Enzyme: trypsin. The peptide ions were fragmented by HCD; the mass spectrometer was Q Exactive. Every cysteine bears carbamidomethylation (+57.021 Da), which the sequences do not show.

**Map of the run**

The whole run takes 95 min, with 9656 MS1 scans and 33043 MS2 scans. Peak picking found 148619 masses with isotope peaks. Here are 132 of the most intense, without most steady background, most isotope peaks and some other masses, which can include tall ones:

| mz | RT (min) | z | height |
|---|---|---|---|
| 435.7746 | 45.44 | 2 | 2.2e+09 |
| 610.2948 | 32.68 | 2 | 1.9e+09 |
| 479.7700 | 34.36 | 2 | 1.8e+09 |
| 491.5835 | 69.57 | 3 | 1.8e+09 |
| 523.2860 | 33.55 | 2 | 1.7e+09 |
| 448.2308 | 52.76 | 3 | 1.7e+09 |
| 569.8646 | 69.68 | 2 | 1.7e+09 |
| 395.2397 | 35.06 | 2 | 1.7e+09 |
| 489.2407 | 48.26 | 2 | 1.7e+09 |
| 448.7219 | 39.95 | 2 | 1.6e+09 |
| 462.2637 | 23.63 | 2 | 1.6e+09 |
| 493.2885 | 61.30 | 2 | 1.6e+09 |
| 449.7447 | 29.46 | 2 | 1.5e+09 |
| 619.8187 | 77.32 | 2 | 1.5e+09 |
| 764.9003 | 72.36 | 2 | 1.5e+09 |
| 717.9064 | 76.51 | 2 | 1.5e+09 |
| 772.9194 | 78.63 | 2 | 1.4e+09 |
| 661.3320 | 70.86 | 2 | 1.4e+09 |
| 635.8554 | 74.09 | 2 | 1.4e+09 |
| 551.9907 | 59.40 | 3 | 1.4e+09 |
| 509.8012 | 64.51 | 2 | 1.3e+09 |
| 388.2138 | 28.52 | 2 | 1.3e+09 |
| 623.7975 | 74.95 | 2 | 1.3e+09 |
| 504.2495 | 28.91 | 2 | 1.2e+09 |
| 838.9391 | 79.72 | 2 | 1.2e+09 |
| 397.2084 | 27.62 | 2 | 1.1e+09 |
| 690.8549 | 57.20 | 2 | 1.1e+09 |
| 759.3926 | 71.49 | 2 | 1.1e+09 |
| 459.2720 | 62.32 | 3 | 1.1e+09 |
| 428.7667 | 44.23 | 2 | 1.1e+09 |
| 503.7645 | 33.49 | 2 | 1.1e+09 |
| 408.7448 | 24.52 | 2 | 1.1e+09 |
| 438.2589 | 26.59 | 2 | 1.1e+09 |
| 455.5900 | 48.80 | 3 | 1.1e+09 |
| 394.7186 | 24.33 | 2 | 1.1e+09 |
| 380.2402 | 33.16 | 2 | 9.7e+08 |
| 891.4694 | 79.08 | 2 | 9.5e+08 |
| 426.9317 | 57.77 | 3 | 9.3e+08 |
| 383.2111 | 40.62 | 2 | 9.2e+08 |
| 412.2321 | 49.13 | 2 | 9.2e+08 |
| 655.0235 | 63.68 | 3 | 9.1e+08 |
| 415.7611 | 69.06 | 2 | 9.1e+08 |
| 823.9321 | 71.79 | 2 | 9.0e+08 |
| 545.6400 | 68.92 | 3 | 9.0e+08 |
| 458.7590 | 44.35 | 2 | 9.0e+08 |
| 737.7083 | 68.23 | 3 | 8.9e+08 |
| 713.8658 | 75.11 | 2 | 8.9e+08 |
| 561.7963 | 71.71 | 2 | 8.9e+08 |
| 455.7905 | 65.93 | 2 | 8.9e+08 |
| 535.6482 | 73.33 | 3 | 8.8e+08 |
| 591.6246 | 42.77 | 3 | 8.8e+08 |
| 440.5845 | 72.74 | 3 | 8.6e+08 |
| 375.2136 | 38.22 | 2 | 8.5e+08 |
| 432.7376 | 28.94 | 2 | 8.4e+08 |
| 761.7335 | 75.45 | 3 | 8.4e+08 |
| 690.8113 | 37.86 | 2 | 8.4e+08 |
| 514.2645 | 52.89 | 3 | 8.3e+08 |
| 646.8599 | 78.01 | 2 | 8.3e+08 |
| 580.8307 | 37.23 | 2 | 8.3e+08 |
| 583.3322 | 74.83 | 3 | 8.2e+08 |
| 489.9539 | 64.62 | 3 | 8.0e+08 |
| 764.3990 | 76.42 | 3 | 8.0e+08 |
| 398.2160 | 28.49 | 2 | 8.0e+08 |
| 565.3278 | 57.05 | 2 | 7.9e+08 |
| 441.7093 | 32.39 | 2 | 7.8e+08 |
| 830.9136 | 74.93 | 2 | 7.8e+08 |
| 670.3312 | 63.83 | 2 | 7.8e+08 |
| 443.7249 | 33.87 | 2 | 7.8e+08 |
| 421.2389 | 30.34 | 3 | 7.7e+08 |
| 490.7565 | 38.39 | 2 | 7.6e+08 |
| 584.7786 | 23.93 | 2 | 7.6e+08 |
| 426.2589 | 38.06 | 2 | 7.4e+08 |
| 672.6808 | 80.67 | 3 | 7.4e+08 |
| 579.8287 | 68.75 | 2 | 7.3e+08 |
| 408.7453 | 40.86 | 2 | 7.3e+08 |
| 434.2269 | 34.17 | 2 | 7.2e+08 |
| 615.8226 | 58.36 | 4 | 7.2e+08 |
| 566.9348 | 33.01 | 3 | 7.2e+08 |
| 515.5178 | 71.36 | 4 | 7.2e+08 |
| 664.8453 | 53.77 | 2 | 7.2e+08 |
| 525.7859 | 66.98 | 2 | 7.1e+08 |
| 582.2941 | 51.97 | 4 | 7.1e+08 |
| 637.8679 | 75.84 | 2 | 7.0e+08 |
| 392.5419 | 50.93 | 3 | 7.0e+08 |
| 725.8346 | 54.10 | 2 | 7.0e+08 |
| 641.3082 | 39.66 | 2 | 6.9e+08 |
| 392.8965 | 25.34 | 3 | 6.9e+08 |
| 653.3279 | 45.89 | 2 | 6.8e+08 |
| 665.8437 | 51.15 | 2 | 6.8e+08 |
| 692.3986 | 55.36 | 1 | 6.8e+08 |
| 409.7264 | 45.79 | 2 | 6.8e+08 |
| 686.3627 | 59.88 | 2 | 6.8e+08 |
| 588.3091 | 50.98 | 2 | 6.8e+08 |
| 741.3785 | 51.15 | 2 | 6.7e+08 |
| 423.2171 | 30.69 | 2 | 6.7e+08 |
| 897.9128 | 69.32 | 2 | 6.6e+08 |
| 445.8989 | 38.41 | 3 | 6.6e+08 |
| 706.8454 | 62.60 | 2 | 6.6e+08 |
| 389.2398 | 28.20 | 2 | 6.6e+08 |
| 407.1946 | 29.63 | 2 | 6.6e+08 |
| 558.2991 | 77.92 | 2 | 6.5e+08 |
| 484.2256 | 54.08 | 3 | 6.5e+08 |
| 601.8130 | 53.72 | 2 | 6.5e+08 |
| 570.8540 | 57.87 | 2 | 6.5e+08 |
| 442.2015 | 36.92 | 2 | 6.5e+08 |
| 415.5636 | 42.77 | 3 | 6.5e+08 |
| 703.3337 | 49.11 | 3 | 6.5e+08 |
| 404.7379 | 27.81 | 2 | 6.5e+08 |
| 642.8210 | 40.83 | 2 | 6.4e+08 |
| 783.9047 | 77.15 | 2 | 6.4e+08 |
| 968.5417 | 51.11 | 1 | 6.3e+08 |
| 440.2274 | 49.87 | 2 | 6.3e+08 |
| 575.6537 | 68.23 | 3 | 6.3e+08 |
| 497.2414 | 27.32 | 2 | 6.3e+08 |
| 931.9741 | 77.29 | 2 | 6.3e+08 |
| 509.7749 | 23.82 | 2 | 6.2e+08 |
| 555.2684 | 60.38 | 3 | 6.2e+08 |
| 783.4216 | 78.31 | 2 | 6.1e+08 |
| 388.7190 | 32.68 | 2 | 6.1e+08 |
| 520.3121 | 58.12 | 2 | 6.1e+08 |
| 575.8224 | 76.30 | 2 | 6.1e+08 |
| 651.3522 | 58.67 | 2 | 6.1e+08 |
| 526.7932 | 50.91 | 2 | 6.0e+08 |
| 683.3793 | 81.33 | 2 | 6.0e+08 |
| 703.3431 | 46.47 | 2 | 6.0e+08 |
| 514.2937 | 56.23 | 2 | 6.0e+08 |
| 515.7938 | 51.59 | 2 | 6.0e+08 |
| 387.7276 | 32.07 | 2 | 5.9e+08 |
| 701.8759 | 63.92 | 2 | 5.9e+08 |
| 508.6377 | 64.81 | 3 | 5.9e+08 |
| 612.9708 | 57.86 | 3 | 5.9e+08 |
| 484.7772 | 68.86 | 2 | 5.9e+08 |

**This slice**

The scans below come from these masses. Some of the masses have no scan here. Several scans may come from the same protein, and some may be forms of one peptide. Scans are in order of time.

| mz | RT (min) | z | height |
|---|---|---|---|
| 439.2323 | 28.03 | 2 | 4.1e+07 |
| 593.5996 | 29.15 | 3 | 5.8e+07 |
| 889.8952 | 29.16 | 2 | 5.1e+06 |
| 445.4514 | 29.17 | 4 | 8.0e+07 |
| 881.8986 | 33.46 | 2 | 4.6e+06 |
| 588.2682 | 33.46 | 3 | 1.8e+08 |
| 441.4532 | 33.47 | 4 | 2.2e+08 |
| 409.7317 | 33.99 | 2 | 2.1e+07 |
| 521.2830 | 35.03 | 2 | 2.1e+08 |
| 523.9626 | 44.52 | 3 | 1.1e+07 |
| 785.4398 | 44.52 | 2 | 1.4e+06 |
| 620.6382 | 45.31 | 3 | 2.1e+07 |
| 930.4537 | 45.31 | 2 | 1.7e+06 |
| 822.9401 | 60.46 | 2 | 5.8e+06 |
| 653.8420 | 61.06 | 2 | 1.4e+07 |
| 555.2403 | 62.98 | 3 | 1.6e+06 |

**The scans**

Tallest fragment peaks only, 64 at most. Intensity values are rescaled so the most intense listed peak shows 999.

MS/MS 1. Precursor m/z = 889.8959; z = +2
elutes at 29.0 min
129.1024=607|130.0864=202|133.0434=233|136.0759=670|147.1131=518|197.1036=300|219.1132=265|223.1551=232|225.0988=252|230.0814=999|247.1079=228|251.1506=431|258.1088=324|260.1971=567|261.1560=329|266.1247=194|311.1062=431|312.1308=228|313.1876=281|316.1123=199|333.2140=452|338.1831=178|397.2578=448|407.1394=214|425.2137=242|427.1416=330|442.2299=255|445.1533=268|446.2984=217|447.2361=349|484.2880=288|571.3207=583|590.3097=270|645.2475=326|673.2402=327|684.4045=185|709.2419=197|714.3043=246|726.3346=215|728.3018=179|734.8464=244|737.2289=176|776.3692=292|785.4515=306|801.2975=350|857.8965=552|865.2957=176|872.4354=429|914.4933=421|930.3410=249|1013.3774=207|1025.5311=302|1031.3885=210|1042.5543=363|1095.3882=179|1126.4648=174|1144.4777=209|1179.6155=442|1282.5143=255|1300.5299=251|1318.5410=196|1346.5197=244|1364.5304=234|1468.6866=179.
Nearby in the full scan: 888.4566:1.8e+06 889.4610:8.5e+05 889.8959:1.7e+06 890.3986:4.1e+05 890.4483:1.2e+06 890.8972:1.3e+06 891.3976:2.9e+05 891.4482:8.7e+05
Hits:
1) YM(ox)CEHQETISSHLK (confidence 0.99)
Ions assigned:
mz,ion
129.1024,y1-18
130.0864,y1-17
133.0434,Imm-C(cam)
136.0759,Imm-Y
147.1131,y1
247.1079,b2-64
260.1971,y2
311.1062,b2
312.1308,internal SSH
338.1831,internal SHL
397.2578,y3
407.1394,b3-64
425.2137,internal ISSH
427.1416,internal CEH
484.2880,y4
571.3207,y5
590.3097,y10^2
673.2402,b5-64
684.4045,y6
726.3346,y12-17^2
734.8464,y12^2
785.4515,y7
801.2975,b6-64
857.8965,parent-64^2
865.2957,b6
914.4933,y8
930.3410,b7-64
1025.5311,y9-17
1031.3885,b8-64
1042.5543,y9
1095.3882,b8
1144.4777,b9-64
1179.6155,y10
1318.5410,b11-64
1364.5304,b11-18
1468.6866,y12

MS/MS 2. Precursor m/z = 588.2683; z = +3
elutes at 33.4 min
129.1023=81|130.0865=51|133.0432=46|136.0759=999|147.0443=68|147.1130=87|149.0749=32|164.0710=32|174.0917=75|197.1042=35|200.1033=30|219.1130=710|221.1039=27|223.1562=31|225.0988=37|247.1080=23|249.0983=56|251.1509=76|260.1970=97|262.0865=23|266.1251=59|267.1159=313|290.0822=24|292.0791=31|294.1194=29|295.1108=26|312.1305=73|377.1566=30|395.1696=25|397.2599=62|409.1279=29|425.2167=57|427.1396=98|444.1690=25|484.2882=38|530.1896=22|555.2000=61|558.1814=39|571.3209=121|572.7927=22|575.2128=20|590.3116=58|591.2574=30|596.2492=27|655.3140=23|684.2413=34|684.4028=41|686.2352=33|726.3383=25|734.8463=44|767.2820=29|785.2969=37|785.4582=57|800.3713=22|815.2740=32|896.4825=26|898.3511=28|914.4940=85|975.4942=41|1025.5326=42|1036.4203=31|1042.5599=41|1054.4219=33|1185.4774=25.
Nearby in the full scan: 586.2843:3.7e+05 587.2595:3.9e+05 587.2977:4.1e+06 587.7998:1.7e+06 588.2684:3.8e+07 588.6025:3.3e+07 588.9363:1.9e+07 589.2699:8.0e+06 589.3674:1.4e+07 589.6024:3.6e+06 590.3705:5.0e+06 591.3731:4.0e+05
Against scan 1, this peptide measures about 15.99 Da lighter. Shared peaks include that scan's y4, y5, y6, y7, y8, y9, y10^2 and y12^2. Shifted by that mass: that scan's b2 to 295.1108.
Hits:
1) YMCEHQETISSHLK (confidence 0.99)
Ions assigned:
mz,ion
129.1023,y1-18
130.0865,y1-17
133.0432,Imm-C(cam)
136.0759,Imm-Y
147.1130,y1
197.1042,internal SH-28
223.1562,internal HL-28
225.0988,internal SH
251.1509,internal HL
260.1970,y2
262.0865,internal CE-28
266.1251,internal HQ
267.1159,a2
290.0822,internal CE
292.0791,internal MC
294.1194,internal SSH-18
295.1108,b2
312.1305,internal SSH
377.1566,internal EHQ-18
395.1696,internal EHQ
397.2599,y3
409.1279,internal CEH-18
425.2167,internal ISSH
427.1396,internal CEH
484.2882,y4
555.2000,internal CEHQ
558.1814,internal MCEH
571.3209,y5
590.3116,y10^2
684.4028,y6
726.3383,y12-17^2
734.8463,y12^2
785.4582,y7
800.3713,y13^2
896.4825,y8-18
914.4940,y8
1025.5326,y9-17
1042.5599,y9

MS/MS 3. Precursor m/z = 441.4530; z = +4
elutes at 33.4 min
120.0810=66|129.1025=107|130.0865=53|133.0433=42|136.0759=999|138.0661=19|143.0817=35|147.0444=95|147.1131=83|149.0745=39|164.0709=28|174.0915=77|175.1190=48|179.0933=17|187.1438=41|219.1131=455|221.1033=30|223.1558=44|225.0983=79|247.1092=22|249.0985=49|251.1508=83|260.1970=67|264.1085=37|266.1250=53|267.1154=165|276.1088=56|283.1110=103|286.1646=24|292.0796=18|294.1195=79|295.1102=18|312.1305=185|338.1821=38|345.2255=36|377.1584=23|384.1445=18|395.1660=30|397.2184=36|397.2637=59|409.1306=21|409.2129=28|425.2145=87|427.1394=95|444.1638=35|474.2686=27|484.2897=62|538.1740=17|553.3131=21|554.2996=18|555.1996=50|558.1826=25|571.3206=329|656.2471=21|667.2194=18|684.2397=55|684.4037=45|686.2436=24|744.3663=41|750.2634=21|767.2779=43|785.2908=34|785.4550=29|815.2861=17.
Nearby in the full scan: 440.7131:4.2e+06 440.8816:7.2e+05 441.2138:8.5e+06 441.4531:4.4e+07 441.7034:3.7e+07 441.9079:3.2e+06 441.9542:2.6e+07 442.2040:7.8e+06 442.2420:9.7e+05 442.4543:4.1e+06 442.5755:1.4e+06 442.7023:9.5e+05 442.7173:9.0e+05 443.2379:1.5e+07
The same neutral mass as scan 2, at another charge and at about the same time. Shared peaks include that scan's b2, y1, y2, y4, y5, y6 and y7.
Hits:
1) YMCEHQETISSHLK (confidence 0.99)
Ions assigned:
mz,ion
129.1025,y1-18
130.0865,y1-17
133.0433,Imm-C(cam)
136.0759,Imm-Y
147.1131,y1
223.1558,internal HL-28
225.0983,internal SH
251.1508,internal HL
260.1970,y2
266.1250,internal HQ
267.1154,a2
286.1646,y5^2
292.0796,internal MC
294.1195,internal SSH-18
295.1102,b2
312.1305,internal SSH
338.1821,internal SHL
377.1584,internal EHQ-18
395.1660,internal EHQ
409.1306,internal CEH-18
425.2145,internal ISSH
427.1394,internal CEH
484.2897,y4
553.3131,y5-18
554.2996,y5-17
555.1996,internal CEHQ
558.1826,internal MCEH
571.3206,y5
684.4037,y6
785.4550,y7

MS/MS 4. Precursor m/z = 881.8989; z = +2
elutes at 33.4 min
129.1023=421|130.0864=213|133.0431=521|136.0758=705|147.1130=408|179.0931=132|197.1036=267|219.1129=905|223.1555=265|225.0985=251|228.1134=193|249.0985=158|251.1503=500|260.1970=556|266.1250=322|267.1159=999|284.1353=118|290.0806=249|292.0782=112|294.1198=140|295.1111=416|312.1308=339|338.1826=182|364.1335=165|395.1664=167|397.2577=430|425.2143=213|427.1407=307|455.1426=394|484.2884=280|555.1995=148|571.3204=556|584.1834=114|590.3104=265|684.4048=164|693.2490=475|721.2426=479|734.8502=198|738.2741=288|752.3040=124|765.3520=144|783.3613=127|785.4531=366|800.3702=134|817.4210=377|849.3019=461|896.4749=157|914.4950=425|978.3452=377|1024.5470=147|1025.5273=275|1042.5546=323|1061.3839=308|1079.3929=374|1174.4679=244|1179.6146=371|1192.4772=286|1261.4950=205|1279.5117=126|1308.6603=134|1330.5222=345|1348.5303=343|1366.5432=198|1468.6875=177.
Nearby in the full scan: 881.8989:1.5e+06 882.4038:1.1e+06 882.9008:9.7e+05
The same neutral mass as scan 2, at another charge and at about the same time. Recurring here: that scan's y5, y6, y7, y8, y9, y10^2, y12^2 and y13^2.
Hits:
1) YMCEHQETISSHLK (confidence 0.99)
Ions assigned:
mz,ion
129.1023,y1-18
130.0864,y1-17
133.0431,Imm-C(cam)
136.0758,Imm-Y
147.1130,y1
197.1036,internal SH-28
223.1555,internal HL-28
225.0985,internal SH
251.1503,internal HL
260.1970,y2
266.1250,internal HQ
267.1159,a2
290.0806,internal CE
292.0782,internal MC
294.1198,internal SSH-18
295.1111,b2
312.1308,internal SSH
338.1826,internal SHL
395.1664,internal EHQ
397.2577,y3
425.2143,internal ISSH
427.1407,internal CEH
455.1426,b3
484.2884,y4
555.1995,internal CEHQ
571.3204,y5
584.1834,b4
590.3104,y10^2
684.4048,y6
693.2490,a5
721.2426,b5
734.8502,y12^2
752.3040,b12^2
785.4531,y7
800.3702,y13^2
849.3019,b6
914.4950,y8
978.3452,b7
1024.5470,y9-18
1025.5273,y9-17
1042.5546,y9
1061.3839,b8-18
1079.3929,b8
1174.4679,b9-18
1179.6146,y10
1192.4772,b9
1261.4950,b10-18
1279.5117,b10
1308.6603,y11
1348.5303,b11-18
1366.5432,b11
1468.6875,y12

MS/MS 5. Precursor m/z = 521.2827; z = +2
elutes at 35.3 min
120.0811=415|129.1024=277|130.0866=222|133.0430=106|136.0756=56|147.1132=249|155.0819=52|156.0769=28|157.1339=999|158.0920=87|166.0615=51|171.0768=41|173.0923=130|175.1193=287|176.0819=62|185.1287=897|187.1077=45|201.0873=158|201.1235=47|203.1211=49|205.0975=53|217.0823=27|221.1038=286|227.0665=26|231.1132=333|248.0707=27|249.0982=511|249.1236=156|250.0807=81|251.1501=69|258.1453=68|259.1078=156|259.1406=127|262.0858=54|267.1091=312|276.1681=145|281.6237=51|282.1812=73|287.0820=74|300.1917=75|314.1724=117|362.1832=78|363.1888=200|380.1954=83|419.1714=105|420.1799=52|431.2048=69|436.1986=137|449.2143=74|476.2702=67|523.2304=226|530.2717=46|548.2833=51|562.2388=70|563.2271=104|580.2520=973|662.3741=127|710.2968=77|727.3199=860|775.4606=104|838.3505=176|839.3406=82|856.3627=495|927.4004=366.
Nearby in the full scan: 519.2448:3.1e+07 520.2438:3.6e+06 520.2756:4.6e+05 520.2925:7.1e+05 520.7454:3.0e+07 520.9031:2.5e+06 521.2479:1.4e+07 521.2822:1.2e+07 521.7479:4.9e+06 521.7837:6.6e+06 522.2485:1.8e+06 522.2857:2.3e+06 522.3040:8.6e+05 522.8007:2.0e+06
Hits:
1) EHLSVLSEK (confidence 0.99)
Ions assigned:
mz,ion
129.1024,y1-18
130.0866,y1-17
147.1132,y1
249.0982,b2-18
258.1453,y2-18
267.1091,b2
362.1832,b3-18
363.1888,y3
380.1954,b3
449.2143,b4-18
476.2702,y4
548.2833,b5-18
662.3741,y6
775.4606,y7
Probably mixed in: LAEFGSCTR [z=2] - y1 175.1193, b2 185.1287, y2 276.1681, b3 314.1724, y3 436.1986, y4 523.2304, y5 580.2520, y6 727.3199, y7 856.3627, y8 927.4004

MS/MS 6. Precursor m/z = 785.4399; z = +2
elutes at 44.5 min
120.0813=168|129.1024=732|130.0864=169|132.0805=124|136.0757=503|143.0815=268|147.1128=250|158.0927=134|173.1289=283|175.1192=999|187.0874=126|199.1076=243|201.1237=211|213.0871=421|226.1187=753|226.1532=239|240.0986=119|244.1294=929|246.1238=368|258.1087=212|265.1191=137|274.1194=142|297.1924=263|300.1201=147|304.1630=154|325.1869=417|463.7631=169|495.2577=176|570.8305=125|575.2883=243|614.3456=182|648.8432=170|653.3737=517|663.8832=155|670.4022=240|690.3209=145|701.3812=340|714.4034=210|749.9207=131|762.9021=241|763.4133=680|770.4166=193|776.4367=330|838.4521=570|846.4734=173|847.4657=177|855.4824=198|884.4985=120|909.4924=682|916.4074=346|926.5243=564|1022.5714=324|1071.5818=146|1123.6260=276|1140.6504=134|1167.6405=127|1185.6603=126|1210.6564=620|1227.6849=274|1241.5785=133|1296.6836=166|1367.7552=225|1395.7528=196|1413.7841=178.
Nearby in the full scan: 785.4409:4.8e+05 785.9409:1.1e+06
Hits:
1) AATVSTLAGQPLRER (confidence 0.99)
Ions assigned:
mz,ion
143.0815,b2
158.0927,y1-17
173.1289,internal TV-28
175.1192,y1
201.1237,internal TV
226.1187,b3-18
244.1294,b3
304.1630,y2
325.1869,b4-18
463.7631,y8^2
570.8305,y10^2
614.3456,y11^2
653.3737,y5-17
663.8832,y12^2
670.4022,y5
714.4034,y13^2
749.9207,y14^2
776.4367,parent-18^2
838.4521,y7-17
855.4824,y7
909.4924,y8-17
926.5243,y8
1022.5714,y9-17
1123.6260,y10-17
1140.6504,y10
1210.6564,y11-17
1227.6849,y11
1395.7528,b14

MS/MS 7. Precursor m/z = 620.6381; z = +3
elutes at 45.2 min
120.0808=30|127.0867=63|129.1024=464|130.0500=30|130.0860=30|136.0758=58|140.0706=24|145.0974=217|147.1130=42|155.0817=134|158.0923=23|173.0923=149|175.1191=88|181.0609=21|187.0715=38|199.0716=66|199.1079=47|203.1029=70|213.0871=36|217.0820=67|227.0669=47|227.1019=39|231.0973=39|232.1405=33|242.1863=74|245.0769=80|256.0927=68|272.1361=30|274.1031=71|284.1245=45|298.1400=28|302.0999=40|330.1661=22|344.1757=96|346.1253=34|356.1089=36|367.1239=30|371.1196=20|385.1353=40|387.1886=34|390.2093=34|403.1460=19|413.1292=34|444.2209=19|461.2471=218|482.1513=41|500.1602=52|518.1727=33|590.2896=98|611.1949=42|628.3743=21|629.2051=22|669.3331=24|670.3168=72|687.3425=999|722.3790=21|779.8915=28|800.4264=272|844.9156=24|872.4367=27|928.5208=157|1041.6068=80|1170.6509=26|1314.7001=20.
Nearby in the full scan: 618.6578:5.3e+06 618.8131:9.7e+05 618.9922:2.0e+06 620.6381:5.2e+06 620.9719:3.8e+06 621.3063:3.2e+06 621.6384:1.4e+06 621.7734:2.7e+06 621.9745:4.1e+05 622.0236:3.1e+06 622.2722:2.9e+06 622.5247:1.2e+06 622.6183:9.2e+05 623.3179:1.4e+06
Hits:
1) ATEDEGSELKIPEATNR (confidence 0.99)
Ions assigned:
mz,ion
145.0974,a2
155.0817,b2-18
158.0923,y1-17
173.0923,b2
175.1191,y1
187.0715,internal EG
199.0716,internal SE-18
199.1079,internal PE-28
203.1029,internal TE-28
213.0871,internal TE-18
217.0820,internal SE
227.0669,internal ED-18
227.1019,internal PE
231.0973,internal TE
242.1863,internal LK
245.0769,internal ED
256.0927,internal EGS-18
272.1361,y2-17
274.1031,internal EGS
284.1245,b3-18
298.1400,internal PEA
302.0999,internal DEG
330.1661,internal SEL
344.1757,y6^2
346.1253,internal TED
387.1886,internal GSEL
390.2093,y3
403.1460,internal EGSE
444.2209,y4-17
461.2471,y4
590.2896,y5
669.3331,y6-18
670.3168,y6-17
687.3425,y6
722.3790,y13^2
779.8915,y14^2
800.4264,y7
928.5208,y8
1041.6068,y9
1170.6509,y10
1314.7001,y12

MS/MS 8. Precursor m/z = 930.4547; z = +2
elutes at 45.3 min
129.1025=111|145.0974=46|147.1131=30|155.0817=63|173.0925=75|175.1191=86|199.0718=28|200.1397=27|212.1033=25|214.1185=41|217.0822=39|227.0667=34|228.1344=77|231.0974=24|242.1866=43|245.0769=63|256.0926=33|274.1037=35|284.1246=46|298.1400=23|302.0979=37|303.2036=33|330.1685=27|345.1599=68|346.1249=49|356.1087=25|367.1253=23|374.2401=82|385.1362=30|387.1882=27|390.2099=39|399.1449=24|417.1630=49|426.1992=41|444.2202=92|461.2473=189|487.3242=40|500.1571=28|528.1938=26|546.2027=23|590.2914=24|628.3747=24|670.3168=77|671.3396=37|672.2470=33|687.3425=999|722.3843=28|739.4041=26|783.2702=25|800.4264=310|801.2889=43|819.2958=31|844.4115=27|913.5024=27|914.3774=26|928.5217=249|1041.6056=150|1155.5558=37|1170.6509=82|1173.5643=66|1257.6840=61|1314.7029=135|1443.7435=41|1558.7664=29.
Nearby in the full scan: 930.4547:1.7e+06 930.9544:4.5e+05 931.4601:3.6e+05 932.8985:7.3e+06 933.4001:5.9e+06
The same neutral mass as scan 7, at another charge and at about the same time. Shared peaks include scan 7's y4, y5, y6, y7, y8, y9, y10 and y12.
Hits:
1) ATEDEGSELKIPEATNR (confidence 0.99)
Ions assigned:
mz,ion
145.0974,a2
155.0817,b2-18
173.0925,b2
175.1191,y1
199.0718,internal SE-18
217.0822,internal SE
227.0667,internal ED-18
231.0974,internal TE
242.1866,internal LK
245.0769,internal ED
256.0926,internal EGS-18
274.1037,internal EGS
284.1246,b3-18
298.1400,internal PEA
302.0979,internal DEG
330.1685,internal SEL
346.1249,internal TED
387.1882,internal GSEL
390.2099,y3
417.1630,b4
444.2202,y4-17
461.2473,y4
528.1938,b5-18
546.2027,b5
590.2914,y5
670.3168,y6-17
672.2470,b7-18
687.3425,y6
800.4264,y7
801.2889,b8-18
819.2958,b8
844.4115,y15^2
914.3774,b9-18
928.5217,y8
1041.6056,y9
1155.5558,b11-18
1170.6509,y10
1173.5643,b11
1257.6840,y11
1314.7029,y12
1443.7435,y13
1558.7664,y14

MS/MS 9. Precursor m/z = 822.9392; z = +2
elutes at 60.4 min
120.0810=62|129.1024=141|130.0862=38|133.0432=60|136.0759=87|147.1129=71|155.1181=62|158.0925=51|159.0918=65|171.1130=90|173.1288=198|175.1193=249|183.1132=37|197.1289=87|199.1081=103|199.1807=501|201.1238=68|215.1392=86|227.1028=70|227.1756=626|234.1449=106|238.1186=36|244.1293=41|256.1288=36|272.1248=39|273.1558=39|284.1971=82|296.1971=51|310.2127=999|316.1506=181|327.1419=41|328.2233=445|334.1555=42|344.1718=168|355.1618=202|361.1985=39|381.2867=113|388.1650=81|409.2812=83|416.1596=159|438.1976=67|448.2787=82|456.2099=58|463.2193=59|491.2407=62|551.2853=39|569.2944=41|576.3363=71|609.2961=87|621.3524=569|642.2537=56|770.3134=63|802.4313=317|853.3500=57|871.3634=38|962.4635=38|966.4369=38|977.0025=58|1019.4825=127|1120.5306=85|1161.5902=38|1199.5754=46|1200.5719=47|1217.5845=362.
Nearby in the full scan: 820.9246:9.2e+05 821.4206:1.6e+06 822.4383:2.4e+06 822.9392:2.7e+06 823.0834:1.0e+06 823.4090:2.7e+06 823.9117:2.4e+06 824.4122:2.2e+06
Hits:
1) LLTVPTGCPEQTLSK selected as M+1 (confidence 0.99)
Ions assigned:
mz,ion
129.1024,y1-18
130.0862,y1-17
133.0432,Imm-C(cam)
147.1129,y1
171.1130,internal PT-28
173.1288,internal TV-28
183.1132,internal TV-18
197.1289,internal VP
199.1081,internal PT
199.1807,a2
201.1238,internal TV
215.1392,internal LT
227.1028,internal PE
227.1756,b2
234.1449,y2
238.1186,internal PTG-18
256.1288,internal PTG
310.2127,b3-18
328.2233,b3
355.1618,internal PEQ
409.2812,b4-18
416.1596,internal PTGC
448.2787,y4
456.2099,internal PEQT
569.2944,internal PEQTL
576.3363,y5
609.2961,y11^2
642.2537,internal PTGCPE
802.4313,y7
962.4635,y8
1019.4825,y9
1120.5306,y10
1199.5754,y11-18
1200.5719,y11-18 M+1
1217.5845,y11

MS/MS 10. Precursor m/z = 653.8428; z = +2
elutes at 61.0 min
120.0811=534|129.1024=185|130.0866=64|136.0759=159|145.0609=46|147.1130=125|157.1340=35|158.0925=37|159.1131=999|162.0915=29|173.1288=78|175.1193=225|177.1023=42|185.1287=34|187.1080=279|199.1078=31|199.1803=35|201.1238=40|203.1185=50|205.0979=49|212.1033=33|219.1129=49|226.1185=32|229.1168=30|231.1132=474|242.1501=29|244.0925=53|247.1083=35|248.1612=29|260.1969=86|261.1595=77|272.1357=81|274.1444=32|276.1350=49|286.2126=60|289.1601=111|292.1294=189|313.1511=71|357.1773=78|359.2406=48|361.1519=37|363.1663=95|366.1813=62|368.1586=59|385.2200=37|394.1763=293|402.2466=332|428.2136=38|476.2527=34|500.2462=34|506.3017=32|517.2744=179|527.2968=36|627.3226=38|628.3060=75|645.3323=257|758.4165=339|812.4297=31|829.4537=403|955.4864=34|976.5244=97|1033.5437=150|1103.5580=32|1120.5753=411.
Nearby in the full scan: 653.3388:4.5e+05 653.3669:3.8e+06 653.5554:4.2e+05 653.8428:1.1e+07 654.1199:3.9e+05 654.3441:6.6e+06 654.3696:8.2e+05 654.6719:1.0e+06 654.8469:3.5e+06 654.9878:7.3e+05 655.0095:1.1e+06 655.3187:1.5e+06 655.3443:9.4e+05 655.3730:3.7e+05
Hits:
1) SVSGFALQDINR (confidence 0.99)
Ions assigned:
mz,ion
120.0811,Imm-F
145.0609,internal SG
157.1340,internal AL-28
158.0925,y1-17
159.1131,a2
175.1193,y1
177.1023,internal GF-28
185.1287,internal AL
187.1080,b2
201.1238,internal DI-28
205.0979,internal GF
219.1129,internal FA
229.1168,internal DI
242.1501,internal LQ
244.0925,internal QD
272.1357,y2-17
276.1350,internal GFA
289.1601,y2
292.1294,internal SGF
313.1511,b4-18
357.1773,internal LQD
363.1663,internal SGFA
385.2200,y3-17
402.2466,y3
428.2136,internal ALQD
500.2462,y4-17
517.2744,y4
627.3226,y5-18
628.3060,y5-17
645.3323,y5
758.4165,y6
812.4297,y7-17
829.4537,y7
976.5244,y8
1033.5437,y9
1103.5580,y10-17
1120.5753,y10

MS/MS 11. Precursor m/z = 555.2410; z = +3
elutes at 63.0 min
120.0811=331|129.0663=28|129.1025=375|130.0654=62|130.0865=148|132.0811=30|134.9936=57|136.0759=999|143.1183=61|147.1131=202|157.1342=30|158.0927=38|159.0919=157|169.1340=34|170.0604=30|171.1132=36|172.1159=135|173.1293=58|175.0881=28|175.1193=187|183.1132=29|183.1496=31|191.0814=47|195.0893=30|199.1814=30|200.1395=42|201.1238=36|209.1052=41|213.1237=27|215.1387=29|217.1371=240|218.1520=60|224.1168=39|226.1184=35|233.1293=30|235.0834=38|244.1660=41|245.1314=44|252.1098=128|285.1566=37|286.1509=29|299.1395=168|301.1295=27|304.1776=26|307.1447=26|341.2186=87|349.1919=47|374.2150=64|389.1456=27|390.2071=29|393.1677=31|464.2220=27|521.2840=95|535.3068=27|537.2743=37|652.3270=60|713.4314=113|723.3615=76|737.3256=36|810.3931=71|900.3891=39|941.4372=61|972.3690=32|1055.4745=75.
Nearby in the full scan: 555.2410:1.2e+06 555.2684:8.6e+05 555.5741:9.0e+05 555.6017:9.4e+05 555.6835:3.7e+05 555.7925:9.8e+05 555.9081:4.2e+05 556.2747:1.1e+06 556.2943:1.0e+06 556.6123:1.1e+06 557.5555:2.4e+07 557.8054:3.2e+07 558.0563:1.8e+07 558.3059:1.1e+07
Hits:
1) YYWGGHYSWDMAK (confidence 0.80)
Ions assigned:
mz,ion
129.1025,y1-18
130.0865,y1-17
136.0759,Imm-Y
147.1131,y1
159.0919,Imm-W
200.1395,y2-18
201.1238,y2-17
218.1520,y2
252.1098,internal GGH
299.1395,a2
301.1295,internal WGG
349.1919,y3
389.1456,internal SWD
464.2220,y4
737.3256,y6
900.3891,y7

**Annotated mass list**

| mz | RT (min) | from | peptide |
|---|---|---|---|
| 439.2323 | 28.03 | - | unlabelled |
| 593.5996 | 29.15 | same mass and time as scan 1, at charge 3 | YM(ox)CEHQETISSHLK |
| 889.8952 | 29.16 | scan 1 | YM(ox)CEHQETISSHLK |
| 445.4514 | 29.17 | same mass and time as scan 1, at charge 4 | YM(ox)CEHQETISSHLK |
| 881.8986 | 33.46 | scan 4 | YMCEHQETISSHLK |
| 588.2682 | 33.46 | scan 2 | YMCEHQETISSHLK |
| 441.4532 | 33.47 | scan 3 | YMCEHQETISSHLK |
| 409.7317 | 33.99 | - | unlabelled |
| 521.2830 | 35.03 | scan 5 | EHLSVLSEK |
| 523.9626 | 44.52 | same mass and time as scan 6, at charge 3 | AATVSTLAGQPLRER |
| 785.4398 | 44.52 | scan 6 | AATVSTLAGQPLRER |
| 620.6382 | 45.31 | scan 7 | ATEDEGSELKIPEATNR |
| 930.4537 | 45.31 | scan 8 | ATEDEGSELKIPEATNR |
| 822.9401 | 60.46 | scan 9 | LLTVPTGCPEQTLSK selected as M+1 |
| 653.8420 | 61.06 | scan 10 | SVSGFALQDINR |
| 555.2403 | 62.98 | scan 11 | YYWGGHYSWDMAK (uncertain) |